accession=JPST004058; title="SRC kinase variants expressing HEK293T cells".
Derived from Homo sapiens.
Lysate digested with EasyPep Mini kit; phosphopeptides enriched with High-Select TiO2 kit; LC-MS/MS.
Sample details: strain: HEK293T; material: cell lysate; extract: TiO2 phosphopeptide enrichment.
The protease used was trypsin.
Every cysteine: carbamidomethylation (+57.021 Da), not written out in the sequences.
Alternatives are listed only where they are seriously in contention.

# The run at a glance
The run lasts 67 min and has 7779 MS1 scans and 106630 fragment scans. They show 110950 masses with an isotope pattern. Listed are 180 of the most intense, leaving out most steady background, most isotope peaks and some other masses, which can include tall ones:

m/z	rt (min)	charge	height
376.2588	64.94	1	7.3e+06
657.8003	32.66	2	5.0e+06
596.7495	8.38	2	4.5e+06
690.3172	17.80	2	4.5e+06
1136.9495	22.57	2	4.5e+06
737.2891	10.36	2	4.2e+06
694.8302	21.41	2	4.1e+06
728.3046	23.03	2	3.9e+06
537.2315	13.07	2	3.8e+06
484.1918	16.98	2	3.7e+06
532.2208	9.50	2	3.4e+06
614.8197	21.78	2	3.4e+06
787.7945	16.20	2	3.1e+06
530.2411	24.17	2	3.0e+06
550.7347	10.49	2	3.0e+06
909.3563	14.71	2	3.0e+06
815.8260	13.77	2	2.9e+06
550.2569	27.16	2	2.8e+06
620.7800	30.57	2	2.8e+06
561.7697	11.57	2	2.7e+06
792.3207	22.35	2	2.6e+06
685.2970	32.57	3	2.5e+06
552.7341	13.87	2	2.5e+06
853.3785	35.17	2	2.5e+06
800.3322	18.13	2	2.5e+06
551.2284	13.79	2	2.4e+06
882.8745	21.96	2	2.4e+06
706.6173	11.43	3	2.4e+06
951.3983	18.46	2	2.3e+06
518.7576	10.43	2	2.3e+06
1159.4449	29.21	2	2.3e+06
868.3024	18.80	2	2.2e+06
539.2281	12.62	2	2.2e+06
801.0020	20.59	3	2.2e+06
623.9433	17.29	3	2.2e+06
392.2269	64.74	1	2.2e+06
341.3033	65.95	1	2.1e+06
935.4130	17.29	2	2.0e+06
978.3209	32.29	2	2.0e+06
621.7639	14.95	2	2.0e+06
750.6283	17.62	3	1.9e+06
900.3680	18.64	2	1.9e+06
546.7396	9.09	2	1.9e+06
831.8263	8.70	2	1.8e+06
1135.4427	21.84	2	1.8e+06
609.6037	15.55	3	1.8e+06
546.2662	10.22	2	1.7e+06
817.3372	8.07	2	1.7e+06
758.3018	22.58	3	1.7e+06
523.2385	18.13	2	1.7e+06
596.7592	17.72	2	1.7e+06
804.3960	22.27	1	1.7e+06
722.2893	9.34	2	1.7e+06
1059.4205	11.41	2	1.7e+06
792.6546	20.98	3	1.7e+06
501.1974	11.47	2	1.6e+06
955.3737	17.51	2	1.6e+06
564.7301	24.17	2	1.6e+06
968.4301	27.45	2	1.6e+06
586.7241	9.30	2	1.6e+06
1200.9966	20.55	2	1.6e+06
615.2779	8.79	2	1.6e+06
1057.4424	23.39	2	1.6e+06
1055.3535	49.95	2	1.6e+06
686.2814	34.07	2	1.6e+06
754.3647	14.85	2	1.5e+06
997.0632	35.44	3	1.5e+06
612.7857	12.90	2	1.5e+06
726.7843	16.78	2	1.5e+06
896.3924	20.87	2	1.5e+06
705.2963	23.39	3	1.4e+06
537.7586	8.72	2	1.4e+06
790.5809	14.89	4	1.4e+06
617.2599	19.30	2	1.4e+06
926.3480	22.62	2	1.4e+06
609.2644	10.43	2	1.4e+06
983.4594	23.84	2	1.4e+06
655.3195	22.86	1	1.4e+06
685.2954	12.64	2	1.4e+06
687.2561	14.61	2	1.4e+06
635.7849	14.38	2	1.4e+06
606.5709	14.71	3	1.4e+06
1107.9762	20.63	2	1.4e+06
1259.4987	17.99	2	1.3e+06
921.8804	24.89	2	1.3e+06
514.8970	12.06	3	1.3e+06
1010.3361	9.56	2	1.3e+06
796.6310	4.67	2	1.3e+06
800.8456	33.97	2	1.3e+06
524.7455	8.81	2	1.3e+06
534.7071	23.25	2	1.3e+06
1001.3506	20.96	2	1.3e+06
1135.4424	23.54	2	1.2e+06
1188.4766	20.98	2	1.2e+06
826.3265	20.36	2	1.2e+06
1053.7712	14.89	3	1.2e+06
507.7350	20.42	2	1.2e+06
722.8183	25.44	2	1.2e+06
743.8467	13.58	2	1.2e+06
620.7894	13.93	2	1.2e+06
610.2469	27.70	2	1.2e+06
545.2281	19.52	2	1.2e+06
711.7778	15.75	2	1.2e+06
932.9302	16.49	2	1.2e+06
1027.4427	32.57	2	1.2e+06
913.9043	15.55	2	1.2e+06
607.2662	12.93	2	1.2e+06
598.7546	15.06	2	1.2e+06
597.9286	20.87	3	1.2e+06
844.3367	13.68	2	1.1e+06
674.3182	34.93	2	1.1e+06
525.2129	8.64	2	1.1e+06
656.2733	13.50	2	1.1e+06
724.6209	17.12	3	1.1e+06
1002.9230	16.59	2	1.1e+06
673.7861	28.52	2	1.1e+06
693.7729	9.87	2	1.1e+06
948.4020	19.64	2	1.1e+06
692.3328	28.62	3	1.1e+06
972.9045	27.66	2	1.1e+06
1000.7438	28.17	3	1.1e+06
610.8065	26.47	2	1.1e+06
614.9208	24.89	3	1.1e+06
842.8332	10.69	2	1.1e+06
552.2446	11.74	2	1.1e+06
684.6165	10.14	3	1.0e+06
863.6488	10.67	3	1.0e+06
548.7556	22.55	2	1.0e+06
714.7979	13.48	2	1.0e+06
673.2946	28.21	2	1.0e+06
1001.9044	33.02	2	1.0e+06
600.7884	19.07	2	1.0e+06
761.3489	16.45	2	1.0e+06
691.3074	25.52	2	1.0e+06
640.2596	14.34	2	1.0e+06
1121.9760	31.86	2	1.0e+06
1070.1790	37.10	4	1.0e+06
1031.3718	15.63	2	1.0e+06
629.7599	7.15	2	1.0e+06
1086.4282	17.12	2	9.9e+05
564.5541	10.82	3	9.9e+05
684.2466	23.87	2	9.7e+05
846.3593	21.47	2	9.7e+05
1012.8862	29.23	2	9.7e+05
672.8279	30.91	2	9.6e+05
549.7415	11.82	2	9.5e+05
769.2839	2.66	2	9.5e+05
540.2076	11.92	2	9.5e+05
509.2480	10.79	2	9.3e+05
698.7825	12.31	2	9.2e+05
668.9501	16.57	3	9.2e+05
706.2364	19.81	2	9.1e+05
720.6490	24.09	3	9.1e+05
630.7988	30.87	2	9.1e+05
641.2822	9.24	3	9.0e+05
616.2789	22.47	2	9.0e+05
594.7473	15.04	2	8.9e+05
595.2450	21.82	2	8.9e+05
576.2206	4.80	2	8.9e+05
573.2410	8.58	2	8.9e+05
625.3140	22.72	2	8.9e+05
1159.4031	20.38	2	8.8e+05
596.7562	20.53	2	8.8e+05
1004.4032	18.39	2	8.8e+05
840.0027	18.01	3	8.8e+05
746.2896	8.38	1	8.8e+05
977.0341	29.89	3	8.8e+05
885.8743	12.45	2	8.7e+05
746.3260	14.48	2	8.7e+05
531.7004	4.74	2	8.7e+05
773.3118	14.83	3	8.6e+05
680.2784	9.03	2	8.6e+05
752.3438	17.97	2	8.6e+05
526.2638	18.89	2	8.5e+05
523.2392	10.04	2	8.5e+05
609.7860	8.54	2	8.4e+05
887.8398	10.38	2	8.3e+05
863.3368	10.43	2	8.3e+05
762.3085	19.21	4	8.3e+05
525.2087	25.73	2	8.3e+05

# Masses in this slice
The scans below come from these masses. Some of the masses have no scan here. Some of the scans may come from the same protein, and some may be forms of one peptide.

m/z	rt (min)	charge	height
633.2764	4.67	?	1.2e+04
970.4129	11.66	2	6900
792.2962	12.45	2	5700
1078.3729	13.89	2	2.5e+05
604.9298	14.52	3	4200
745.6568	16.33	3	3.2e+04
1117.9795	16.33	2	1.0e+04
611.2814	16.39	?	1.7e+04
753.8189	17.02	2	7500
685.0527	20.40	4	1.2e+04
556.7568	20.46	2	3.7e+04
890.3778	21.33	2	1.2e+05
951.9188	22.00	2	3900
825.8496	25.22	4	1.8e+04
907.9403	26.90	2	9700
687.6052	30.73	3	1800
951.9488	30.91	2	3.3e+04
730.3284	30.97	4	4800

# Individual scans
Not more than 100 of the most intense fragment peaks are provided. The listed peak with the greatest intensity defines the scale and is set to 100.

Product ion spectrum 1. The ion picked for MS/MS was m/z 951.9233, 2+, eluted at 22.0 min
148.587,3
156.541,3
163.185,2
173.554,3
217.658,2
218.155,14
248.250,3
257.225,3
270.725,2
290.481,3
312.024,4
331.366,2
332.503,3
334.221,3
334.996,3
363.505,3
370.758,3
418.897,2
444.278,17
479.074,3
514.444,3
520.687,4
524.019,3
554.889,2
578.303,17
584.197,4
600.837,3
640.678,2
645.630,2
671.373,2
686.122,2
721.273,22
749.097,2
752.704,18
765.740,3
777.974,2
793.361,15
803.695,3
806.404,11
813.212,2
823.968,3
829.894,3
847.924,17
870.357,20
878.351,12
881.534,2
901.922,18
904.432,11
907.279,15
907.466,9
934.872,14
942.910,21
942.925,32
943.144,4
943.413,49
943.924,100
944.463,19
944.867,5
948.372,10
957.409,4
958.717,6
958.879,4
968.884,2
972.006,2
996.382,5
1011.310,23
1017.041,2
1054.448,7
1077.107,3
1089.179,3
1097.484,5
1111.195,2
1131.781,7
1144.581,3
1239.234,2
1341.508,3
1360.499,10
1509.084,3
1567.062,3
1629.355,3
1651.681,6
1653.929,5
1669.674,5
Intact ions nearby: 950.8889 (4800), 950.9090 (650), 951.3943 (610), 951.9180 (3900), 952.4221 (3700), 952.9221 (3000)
Marked peaks: y4 444.278; b12-H2O²⁺ 721.273; y7 806.404; b15-NH3²⁺ 870.357; y8 907.466; precursor-H2O²⁺ 942.910; precursor-NH3²⁺ 943.413; b8 996.382; b11-NH3 1341.508; b14-H2O 1651.681; b14 1669.674
Likeliest peptide: HATNTVY(ph)ETTCTPISK - 80% / HATNT(ph)VYETTCTPISK - 10%
These differ only in where the modification sits.

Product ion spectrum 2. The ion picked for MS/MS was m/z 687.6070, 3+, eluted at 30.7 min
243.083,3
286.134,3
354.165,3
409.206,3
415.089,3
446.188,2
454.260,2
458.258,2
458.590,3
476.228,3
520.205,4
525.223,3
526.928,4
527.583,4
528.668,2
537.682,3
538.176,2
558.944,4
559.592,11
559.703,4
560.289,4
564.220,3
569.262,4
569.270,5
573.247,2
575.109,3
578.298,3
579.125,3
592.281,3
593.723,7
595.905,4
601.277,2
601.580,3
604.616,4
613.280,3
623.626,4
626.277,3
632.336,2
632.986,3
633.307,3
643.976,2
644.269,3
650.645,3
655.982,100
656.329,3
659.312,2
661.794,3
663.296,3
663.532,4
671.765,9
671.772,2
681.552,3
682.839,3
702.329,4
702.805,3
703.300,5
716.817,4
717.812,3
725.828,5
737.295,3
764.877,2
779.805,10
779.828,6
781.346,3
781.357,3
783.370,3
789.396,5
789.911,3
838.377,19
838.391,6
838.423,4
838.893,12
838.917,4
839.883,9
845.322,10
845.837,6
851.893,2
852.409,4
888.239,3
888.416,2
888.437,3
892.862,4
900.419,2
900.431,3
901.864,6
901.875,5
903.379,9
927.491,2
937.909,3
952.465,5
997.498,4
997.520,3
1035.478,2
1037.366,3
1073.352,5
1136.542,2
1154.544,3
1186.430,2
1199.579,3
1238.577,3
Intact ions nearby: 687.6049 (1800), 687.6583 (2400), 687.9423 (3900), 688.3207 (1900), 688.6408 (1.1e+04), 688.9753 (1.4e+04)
Marked peaks: b3-H2O 354.165; y7-NH3²⁺ 528.668; y8²⁺ 593.723; y14³⁺ 601.580; y10²⁺ 671.765; y12²⁺ 779.805; y13²⁺ 845.322; y14-H2O²⁺ 892.862; y14²⁺ 901.864; y7 1073.352; y8 1186.430
Likeliest peptide: EELMSEGVIQY(ph)DDHCR - 90%

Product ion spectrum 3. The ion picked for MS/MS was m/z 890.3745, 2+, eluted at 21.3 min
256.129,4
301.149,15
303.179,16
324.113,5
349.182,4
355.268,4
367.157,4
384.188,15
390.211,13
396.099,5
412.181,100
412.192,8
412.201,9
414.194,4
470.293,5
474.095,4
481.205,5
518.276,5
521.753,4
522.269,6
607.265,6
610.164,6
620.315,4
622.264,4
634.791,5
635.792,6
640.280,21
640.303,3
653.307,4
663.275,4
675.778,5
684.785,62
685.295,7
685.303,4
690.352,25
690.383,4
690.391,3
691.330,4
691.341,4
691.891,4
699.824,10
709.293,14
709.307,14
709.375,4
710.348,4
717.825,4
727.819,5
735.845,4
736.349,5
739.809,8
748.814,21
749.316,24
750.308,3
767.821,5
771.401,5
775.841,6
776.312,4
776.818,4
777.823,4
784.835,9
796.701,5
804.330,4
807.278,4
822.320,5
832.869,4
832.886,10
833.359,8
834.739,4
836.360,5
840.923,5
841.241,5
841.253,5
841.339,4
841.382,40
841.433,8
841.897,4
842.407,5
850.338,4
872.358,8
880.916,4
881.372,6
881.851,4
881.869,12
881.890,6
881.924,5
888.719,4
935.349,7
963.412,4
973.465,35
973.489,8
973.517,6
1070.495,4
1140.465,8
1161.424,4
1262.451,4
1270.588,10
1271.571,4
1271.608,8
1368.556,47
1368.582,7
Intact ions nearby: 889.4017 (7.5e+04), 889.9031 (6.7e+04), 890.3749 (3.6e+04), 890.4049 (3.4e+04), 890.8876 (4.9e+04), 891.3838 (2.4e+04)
Marked peaks: a3 256.129; int. ATQ 301.149; y3 303.179; a4 384.188; y4 390.211; int. PMS(ph) 396.099; b4 412.181; y5 518.276; y11-H3PO4²⁺ 521.753; b6-H2O 622.264; y13-H3PO4²⁺ 635.792; b6 640.280; y13-H2O²⁺ 675.778; y13²⁺ 684.785; y7 690.352; y14-H3PO4²⁺ 699.824; b7-H3PO4 709.293; y14-H2O²⁺ 739.809; y14²⁺ 748.814; y14²⁺ iso1 749.316; b7 807.278; y16²⁺ 832.869; precursor-H3PO4²⁺ 841.382; precursor-H2O²⁺ 881.372; precursor-NH3²⁺ 881.851; precursor-H2O²⁺ iso1 881.869; y10 973.465; y11 1140.465; b11 1161.424; b12 1262.451; y13-H3PO4 1270.588; y13 1368.556
Likeliest peptide: DPAQPMS(ph)PGEATQSGAR - 99%

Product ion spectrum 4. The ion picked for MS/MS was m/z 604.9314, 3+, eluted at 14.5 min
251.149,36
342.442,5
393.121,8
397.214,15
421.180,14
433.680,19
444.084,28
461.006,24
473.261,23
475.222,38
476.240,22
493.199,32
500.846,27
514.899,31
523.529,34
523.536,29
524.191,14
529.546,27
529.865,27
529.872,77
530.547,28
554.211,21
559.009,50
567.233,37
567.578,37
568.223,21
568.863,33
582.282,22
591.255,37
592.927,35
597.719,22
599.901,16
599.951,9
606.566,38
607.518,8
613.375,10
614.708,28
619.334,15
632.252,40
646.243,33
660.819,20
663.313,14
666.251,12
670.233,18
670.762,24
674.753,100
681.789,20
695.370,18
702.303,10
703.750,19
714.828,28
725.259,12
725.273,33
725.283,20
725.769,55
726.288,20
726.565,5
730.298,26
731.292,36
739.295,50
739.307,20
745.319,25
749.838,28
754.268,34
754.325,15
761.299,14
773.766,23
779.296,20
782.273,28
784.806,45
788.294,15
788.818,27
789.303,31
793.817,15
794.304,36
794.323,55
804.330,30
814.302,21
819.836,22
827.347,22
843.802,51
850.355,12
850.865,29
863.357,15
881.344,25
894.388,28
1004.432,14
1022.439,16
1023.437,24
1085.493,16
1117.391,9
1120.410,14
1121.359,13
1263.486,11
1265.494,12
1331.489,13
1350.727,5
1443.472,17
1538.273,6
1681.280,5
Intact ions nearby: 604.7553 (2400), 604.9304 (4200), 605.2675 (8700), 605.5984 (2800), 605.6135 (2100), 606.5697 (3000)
Marked peaks: y13³⁺ 567.233; y9²⁺ 646.243; y5 666.251; y10²⁺ 674.753; y11²⁺ 725.273; y11²⁺ iso1 725.769; y12-H2O²⁺ 784.806; b13²⁺ 819.836; y13²⁺ 850.355
Likeliest peptide: IIHTGERPY(ph)ECSDR - 90%

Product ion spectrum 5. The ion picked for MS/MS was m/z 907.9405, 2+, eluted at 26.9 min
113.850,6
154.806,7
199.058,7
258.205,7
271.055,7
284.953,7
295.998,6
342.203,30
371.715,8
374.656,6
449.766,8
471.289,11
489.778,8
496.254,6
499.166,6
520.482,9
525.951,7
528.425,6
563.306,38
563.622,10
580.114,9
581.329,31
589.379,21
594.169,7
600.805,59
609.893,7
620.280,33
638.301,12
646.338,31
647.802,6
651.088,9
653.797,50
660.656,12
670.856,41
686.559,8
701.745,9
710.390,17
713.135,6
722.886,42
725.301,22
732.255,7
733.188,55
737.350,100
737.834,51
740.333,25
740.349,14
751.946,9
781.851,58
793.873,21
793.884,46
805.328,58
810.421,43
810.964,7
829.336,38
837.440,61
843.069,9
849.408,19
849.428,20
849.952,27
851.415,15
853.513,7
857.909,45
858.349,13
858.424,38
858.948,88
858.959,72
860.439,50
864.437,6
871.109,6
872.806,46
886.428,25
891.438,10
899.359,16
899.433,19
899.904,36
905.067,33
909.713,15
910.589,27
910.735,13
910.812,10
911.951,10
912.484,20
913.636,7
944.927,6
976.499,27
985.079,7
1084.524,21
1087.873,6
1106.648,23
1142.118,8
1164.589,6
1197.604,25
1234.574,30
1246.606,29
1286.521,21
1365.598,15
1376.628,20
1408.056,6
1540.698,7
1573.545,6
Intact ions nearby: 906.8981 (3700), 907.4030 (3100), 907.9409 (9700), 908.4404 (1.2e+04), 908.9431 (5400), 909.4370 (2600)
Marked peaks: b3 342.203; y4 471.289; b6 581.329; y5-H2O 620.280; y5 638.301; y13²⁺ 737.350; y14²⁺ 793.884; precursor-H3PO4²⁺ 858.948; precursor-NH3²⁺ 899.433; b12-H3PO4 1246.606; y12 1376.628; b14 1540.698
Likeliest peptide: DILPAAEHQTTS(ph)PVQK - 75% / DILPAAEHQT(ph)TSPVQK - 10%
These differ only in where the modification sits.

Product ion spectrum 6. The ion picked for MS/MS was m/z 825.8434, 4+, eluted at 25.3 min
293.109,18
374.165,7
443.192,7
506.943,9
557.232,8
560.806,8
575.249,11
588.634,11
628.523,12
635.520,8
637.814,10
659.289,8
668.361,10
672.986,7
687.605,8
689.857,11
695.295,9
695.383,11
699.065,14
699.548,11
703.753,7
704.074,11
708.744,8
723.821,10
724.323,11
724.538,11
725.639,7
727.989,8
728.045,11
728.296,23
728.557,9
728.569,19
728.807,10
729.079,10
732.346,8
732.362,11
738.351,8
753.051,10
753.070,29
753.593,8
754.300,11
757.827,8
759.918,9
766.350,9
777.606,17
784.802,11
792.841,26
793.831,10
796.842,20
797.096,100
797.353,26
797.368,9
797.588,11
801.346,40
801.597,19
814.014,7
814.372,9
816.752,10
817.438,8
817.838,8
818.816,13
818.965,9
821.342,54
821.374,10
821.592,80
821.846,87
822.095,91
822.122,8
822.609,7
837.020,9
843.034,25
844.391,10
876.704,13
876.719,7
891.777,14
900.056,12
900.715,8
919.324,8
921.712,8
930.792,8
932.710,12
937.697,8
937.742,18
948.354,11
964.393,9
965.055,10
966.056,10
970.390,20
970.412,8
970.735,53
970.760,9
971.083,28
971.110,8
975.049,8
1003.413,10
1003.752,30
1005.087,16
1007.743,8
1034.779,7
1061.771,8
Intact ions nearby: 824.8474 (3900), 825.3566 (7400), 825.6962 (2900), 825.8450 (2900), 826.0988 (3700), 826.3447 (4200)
Marked peaks: b2 293.109; b3-H2O 374.165; y12³⁺ 506.943; y9²⁺ 560.806; b5-H3PO4 575.249; y11²⁺ 695.383; y17³⁺ 727.989; y23⁴⁺ 728.045; y23⁴⁺ iso1 728.296; y12²⁺ 759.918; precursor-H3PO4⁴⁺ 801.346; precursor-H3PO4⁴⁺ iso1 801.597; y19³⁺ 814.014; y13²⁺ 817.438; precursor-H2O⁴⁺ 821.342; precursor-NH3⁴⁺ 821.592; precursor-NH3⁴⁺ iso1 821.846; precursor-NH3⁴⁺ iso2 822.095; y20³⁺ 843.034; y21³⁺ 876.719; b14²⁺ 891.777; y23³⁺ 970.390; y24³⁺ 1003.413; y24³⁺ iso1 1003.752
Likeliest peptide: EYVNS(ph)TSEES(ph)HDEDEIRPVQQQDLHR - 20% / EYVNS(ph)TS(ph)EESHDEDEIRPVQQQDLHR - 20% / EYVNSTS(ph)EES(ph)HDEDEIRPVQQQDLHR - 20% / EYVNS(ph)T(ph)SEESHDEDEIRPVQQQDLHR - 10%
These differ only in where the modification sits.

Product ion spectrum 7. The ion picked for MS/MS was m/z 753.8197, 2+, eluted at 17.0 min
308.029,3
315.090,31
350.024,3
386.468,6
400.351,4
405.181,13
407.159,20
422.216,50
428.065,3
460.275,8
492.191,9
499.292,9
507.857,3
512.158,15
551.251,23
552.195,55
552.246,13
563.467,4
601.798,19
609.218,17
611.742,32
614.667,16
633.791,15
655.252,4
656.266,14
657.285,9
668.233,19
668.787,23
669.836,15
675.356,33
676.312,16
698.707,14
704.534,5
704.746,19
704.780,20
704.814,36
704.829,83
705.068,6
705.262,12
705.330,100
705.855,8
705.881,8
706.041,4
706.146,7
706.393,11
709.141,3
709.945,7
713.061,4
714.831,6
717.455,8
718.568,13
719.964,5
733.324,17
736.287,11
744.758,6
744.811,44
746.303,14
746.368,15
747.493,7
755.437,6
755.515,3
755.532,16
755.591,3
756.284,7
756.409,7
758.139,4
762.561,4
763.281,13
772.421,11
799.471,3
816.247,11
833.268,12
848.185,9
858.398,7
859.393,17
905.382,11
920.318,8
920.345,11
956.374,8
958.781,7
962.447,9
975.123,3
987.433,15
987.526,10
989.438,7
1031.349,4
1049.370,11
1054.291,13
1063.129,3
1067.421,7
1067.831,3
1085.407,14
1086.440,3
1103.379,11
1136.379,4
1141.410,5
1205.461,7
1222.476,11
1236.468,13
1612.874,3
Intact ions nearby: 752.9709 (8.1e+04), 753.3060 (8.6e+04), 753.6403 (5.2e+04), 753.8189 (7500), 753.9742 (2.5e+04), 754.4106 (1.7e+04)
Marked peaks: b4-NH3 405.181; b4 422.216; b5 551.251; b11-H2O²⁺ 609.218; y10²⁺ 611.742; y12-H3PO4²⁺ 676.312; precursor-H3PO4²⁺ 704.829; precursor-H3PO4²⁺ iso1 705.330; precursor-H2O²⁺ 744.811; b7-NH3 816.247; b7 833.268; y8-H3PO4 858.398; b8 920.318; y8 956.374; y9-H3PO4 987.433; b9-H2O 1031.349; b9 1049.370; y9-H2O 1067.421; y9 1085.407; b10 1136.379; y10-NH3 1205.461; y10 1222.476
Likeliest peptide: GNLHES(ph)DSESVPR - 90% / GNLHESDS(ph)ESVPR - 10%
These differ only in where the modification sits.

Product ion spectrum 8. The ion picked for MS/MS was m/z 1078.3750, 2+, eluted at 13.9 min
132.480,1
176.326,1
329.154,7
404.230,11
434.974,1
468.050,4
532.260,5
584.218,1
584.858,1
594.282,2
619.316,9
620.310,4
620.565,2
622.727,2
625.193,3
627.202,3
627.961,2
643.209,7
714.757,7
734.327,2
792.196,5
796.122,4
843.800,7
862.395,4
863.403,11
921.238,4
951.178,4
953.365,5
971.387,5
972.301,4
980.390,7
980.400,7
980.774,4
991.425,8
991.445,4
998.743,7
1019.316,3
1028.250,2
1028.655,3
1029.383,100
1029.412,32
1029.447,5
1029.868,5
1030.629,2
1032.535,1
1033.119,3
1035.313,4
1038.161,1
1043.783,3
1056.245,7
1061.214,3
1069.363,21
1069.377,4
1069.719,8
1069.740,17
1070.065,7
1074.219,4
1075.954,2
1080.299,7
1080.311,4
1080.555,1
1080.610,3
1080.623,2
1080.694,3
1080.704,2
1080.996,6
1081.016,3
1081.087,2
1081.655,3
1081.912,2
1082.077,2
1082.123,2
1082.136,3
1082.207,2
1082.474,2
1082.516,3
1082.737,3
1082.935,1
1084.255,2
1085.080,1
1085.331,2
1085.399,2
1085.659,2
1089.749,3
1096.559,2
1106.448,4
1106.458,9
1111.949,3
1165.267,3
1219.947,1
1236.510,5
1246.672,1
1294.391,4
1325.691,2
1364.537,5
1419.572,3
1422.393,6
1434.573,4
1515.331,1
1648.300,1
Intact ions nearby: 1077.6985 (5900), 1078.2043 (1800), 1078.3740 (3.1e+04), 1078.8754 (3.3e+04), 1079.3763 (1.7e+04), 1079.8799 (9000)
Marked peaks: b3 329.154; y4 532.260; y5 619.316; b5 625.193; y6 734.327; b6 792.196; y7 862.395; b7 921.238; y8 991.425; precursor-H3PO4²⁺ 1029.383; precursor-H2O²⁺ 1069.363; y9 1106.458; y11 1364.537; b11 1422.393
Likeliest peptide: RGDS(ph)ES(ph)EEDEQDSEEVR - 99%

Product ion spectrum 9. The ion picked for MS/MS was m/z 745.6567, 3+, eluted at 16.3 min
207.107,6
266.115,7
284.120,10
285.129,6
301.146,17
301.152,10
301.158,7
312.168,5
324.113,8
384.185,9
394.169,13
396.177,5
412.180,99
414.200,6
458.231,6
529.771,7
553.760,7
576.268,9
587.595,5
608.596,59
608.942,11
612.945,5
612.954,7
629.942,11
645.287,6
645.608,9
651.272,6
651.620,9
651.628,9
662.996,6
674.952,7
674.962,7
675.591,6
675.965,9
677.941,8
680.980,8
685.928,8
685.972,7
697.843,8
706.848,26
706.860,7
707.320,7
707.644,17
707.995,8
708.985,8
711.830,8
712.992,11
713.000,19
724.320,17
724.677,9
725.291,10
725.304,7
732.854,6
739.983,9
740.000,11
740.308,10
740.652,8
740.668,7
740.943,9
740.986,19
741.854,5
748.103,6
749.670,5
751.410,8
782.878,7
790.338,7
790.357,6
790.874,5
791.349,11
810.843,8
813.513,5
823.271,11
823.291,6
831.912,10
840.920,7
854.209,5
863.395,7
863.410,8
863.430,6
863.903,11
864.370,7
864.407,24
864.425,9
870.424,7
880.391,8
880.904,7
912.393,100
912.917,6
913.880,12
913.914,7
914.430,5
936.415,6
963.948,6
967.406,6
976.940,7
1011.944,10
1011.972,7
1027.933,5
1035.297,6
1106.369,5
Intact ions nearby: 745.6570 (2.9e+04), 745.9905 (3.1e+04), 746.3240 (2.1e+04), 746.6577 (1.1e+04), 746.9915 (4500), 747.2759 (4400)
Marked peaks: b3-H2O 266.115; b3 284.120; int. ATQ 301.152; a4 384.185; b4-H2O 394.169; b4 412.180; y4 458.231; y10²⁺ 529.771; y19³⁺ 674.962; y14-H2O²⁺ 697.843; y14²⁺ 706.848; precursor-H3PO4³⁺ 712.992; precursor-CH4SO³⁺ 724.320; b7-H3PO4 725.291; precursor-NH3³⁺ 739.983; y15²⁺ 790.338; b7 823.271; y17-H3PO4²⁺ 863.395; y17-H3PO4²⁺ iso1 863.903; y17-CH4SO²⁺ 880.391; y17²⁺ 912.393; y18-H2O²⁺ 967.406; y19²⁺ 1011.944; b10 1106.369
Likeliest peptide: DPAQPM(ox)S(ph)PGEATQSGARPADR - 90%

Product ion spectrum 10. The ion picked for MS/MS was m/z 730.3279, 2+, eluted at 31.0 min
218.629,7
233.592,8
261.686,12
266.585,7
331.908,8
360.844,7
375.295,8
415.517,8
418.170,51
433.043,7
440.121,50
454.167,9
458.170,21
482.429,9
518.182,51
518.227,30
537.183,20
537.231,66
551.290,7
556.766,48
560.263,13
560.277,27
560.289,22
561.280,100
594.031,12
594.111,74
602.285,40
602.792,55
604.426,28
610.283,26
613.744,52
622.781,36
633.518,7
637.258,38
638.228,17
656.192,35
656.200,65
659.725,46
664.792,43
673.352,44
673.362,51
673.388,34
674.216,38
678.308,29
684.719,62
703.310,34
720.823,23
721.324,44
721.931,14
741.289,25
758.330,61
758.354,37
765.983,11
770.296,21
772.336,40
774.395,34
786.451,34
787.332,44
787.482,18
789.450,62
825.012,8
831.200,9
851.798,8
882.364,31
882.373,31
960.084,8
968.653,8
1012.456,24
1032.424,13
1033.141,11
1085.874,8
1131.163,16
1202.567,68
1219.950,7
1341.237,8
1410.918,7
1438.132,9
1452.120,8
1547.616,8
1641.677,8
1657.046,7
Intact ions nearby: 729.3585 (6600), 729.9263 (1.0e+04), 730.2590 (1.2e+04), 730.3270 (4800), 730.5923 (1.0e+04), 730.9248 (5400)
Marked peaks: y8-H2O²⁺ 556.766; y4 560.277; b5-H2O 656.200; y5 673.362; b5 674.216; precursor-H2O²⁺ 721.324; y6 786.451; b7-H2O 882.364; y7-NH3 1012.456
Likeliest peptide: EEATY(ph)LLEQQR - 85%

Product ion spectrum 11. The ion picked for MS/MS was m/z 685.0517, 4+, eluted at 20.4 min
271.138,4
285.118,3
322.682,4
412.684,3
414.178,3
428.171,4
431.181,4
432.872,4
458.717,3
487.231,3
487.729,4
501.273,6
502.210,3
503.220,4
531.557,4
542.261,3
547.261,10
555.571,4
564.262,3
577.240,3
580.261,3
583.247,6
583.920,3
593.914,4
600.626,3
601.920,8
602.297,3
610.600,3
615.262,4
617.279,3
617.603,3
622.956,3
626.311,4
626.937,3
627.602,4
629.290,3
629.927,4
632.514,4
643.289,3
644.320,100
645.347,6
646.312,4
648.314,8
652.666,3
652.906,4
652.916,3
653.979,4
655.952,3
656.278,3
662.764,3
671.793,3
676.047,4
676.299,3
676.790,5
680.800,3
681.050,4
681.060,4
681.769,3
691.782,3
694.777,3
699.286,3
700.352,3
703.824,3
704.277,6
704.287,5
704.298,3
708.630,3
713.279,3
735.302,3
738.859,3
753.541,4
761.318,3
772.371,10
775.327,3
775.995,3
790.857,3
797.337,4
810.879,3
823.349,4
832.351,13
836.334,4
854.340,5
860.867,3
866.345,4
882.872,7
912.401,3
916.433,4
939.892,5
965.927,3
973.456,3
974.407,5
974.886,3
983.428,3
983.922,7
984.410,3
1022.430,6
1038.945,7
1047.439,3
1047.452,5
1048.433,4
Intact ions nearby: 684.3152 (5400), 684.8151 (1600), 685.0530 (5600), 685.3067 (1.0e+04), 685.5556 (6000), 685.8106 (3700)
Marked peaks: y9²⁺ 458.717; y10²⁺ 487.231; b4 501.273; b15³⁺ 531.557; y5 547.261; y12-H2O²⁺ 564.262; y6-H2O 626.311; b19³⁺ 626.937; y6 644.320; y14-H2O²⁺ 648.314; b20³⁺ 655.952; precursor-NH3⁴⁺ 680.800; precursor-NH3⁴⁺ iso1 681.050; b13-NH3²⁺ 704.277; b14²⁺ 761.318; y7 772.371; b16-H2O²⁺ 823.349; b16²⁺ 832.351; b7-H2O 836.334; b7 854.340; b17²⁺ 882.872; y9 916.433; b19²⁺ 939.892; y10 973.456; b20-H2O²⁺ 974.407; b20-NH3²⁺ 974.886; b20²⁺ 983.428; b20²⁺ iso1 983.922; b9 1022.430; b21-NH3²⁺ 1038.945; b21²⁺ 1047.439
Likeliest peptide: RKSEDGT(ph)PAEDGTPAATGGSQPPSMGR - 65% / RKS(ph)EDGTPAEDGTPAATGGSQPPSMGR - 20%
These differ only in where the modification sits.

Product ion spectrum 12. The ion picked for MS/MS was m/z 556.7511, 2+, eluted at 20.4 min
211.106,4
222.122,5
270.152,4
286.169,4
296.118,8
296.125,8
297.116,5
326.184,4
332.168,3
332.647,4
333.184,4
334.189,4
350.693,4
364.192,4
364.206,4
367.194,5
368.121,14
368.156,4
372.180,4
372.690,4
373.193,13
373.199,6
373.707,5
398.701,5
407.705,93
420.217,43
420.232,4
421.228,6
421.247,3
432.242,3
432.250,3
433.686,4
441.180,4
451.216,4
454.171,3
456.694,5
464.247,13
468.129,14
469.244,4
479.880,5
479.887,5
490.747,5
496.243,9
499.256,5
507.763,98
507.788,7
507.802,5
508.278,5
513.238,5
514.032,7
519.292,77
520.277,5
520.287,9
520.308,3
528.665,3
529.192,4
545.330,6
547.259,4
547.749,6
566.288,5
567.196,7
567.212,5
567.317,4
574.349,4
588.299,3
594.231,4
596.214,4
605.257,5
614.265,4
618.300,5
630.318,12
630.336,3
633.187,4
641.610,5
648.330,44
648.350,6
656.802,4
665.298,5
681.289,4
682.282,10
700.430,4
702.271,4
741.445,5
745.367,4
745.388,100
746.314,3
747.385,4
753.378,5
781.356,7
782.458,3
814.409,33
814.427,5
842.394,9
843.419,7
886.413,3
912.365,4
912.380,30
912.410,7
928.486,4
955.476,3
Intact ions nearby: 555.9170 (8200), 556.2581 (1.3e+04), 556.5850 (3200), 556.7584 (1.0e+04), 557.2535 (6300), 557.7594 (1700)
Marked peaks: y3 333.184; y7-H2O²⁺ 364.192; b4-H3PO4 367.194; b3 368.121; y7²⁺ 373.193; y8-H3PO4²⁺ 407.705; y4 420.217; y8²⁺ 456.694; y9-H3PO4²⁺ 464.247; b5-H3PO4 496.243; precursor-H3PO4²⁺ 507.763; y9²⁺ 513.238; y5 519.292; precursor-H2O²⁺ 547.749; y6-H2O 630.318; y6 648.330; y7 745.388; b8-H3PO4 753.378; y8-H3PO4 814.409; y8 912.380
Likeliest peptide: SIS(ph)PEVSASR - 99%

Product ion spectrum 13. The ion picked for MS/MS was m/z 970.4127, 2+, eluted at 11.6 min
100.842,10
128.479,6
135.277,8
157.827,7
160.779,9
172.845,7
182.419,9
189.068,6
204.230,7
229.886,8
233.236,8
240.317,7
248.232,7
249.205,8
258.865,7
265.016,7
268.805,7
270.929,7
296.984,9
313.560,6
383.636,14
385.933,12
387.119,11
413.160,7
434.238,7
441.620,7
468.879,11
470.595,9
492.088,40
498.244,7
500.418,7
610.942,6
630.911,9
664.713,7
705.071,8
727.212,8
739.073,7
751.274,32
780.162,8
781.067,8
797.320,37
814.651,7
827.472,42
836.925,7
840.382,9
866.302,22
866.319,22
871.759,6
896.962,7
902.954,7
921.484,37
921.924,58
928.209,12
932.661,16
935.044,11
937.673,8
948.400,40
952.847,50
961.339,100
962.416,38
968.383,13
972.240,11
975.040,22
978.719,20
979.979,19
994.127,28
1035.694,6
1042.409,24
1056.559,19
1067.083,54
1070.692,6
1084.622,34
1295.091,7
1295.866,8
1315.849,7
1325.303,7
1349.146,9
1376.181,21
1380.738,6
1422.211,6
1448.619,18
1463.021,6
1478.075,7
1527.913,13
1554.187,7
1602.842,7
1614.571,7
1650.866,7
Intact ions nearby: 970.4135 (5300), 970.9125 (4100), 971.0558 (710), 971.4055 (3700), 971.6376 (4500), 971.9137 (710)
Marked peaks: b7 751.274; b8 866.302; y14 1448.619
Likeliest peptide: RAPS(ph)SGDDQSSSSTQPPR - 55%

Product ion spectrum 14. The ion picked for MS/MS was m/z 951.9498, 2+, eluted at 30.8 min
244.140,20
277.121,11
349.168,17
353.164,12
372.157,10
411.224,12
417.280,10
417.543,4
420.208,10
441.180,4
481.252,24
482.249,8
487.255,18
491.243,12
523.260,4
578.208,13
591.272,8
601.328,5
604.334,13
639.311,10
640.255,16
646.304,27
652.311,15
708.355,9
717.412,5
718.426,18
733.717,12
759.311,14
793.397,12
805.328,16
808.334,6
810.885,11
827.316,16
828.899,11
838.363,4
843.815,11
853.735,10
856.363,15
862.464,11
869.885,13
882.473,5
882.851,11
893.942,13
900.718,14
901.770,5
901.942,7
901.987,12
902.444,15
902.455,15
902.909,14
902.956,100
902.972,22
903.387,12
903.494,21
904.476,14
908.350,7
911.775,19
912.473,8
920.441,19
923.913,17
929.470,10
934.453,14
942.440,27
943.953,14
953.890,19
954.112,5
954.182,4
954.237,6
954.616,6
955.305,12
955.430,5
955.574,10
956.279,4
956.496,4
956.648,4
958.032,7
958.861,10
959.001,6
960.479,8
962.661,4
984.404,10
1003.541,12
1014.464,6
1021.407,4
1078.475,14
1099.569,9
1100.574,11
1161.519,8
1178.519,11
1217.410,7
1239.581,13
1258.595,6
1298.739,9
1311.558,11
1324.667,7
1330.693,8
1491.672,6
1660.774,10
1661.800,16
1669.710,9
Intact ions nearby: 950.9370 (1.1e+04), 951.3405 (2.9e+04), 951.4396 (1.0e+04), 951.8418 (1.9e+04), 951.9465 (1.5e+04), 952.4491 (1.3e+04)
Marked peaks: b2 244.140; y3 349.168; int. LPEA 411.224; y4 420.208; b5-H3PO4 481.252; y6 646.304; b7 805.328; b16-H2O²⁺ 869.885; precursor-H3PO4²⁺ 902.956; b11-H2O 1239.581; y12 1324.667; y13 1491.672
Likeliest peptide: SRPAS(ph)PEPELLPEADSK - 35%

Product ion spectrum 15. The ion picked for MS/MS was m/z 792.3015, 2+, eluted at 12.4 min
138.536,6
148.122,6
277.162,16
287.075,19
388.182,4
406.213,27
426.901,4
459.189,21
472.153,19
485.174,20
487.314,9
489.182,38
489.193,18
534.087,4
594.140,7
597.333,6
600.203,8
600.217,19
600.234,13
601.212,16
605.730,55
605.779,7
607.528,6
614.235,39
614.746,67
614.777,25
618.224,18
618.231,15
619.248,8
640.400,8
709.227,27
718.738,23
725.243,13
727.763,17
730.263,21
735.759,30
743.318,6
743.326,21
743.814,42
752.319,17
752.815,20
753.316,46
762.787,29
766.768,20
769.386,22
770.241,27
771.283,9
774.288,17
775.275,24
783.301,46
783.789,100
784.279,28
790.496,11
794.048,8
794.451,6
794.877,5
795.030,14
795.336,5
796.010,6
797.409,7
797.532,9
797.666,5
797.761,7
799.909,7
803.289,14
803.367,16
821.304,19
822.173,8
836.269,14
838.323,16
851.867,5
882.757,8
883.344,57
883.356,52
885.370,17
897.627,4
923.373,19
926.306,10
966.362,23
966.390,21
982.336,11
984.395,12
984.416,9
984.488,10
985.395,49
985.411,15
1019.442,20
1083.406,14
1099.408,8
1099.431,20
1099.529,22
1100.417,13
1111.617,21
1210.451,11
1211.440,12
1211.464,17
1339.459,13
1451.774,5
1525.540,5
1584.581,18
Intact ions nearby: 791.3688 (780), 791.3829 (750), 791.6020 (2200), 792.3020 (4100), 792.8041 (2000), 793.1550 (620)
Marked peaks: y3-NH3 472.153; b3 485.174; y3 489.182; b4 600.203; y4-H2O 600.217; y4-NH3 601.212; y9-NH3²⁺ 605.730; y9²⁺ 614.235; y4 618.231; y10²⁺ 735.759; precursor-H3PO4²⁺ 743.318; precursor-H2O²⁺ 783.301; precursor-NH3²⁺ 783.789; b6 838.323; y6 883.344; b7 966.362; y7-H2O 966.390; y7 984.395; y8 1099.431; y9-NH3 1210.451
Likeliest peptide: LY(ph)QDTHQEY(ph)AR - 99%

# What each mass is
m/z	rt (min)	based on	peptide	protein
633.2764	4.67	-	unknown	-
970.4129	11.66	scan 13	RAPS(ph)SGDDQSSSSTQPPR (uncertain)	CECR2, if the peptide is right
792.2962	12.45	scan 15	LY(ph)QDTHQEY(ph)AR	ICE1
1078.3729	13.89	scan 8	RGDS(ph)ES(ph)EEDEQDSEEVR	C9orf78
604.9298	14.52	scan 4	IIHTGERPY(ph)ECSDR	ZNF551
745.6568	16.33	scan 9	DPAQPM(ox)S(ph)PGEATQSGARPADR	MYBBP1A
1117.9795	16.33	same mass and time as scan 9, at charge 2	DPAQPM(ox)S(ph)PGEATQSGARPADR	MYBBP1A
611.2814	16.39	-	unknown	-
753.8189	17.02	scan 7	GNLHES(ph)DSESVPR (site uncertain)	KTN1
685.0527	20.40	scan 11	RKSEDGT(ph)PAEDGTPAATGGSQPPSMGR (site uncertain)	MYBBP1A
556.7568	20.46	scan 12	SIS(ph)PEVSASR	ICE1
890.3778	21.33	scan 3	DPAQPMS(ph)PGEATQSGAR	MYBBP1A
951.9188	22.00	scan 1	HATNTVY(ph)ETTCTPISK (site uncertain)	PLCH1
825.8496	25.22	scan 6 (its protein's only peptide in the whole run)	EYVNS(ph)TSEES(ph)HDEDEIRPVQQQDLHR (only a guess)	ATAD1, if the peptide is right (rests on one peptide)
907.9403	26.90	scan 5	DILPAAEHQTTS(ph)PVQK (site uncertain)	ZNF551
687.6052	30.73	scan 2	EELMSEGVIQY(ph)DDHCR	BPTF
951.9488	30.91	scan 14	SRPAS(ph)PEPELLPEADSK (only a guess)	KIF1A, if the peptide is right
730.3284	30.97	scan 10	EEATY(ph)LLEQQR	KIF1A

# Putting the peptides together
- Scans 3, 9 and 11: 3 peptides of Myb-binding protein 1A (MYBBP1A, Q9BQG0). These scans cover residues 5-25 and 1184-1210 of its 1328 residues.
- Scans 4 and 5: 2 peptides of Zinc finger protein 551 (ZNF551, Q7Z340). These scans cover residues 115-130 and 299-312 of its 670 residues.
- Scans 12 and 15: 2 peptides of Little elongation complex subunit 1 (ICE1, Q9Y2F5). These scans cover residues 108-118 and 923-932 of its 2266 residues.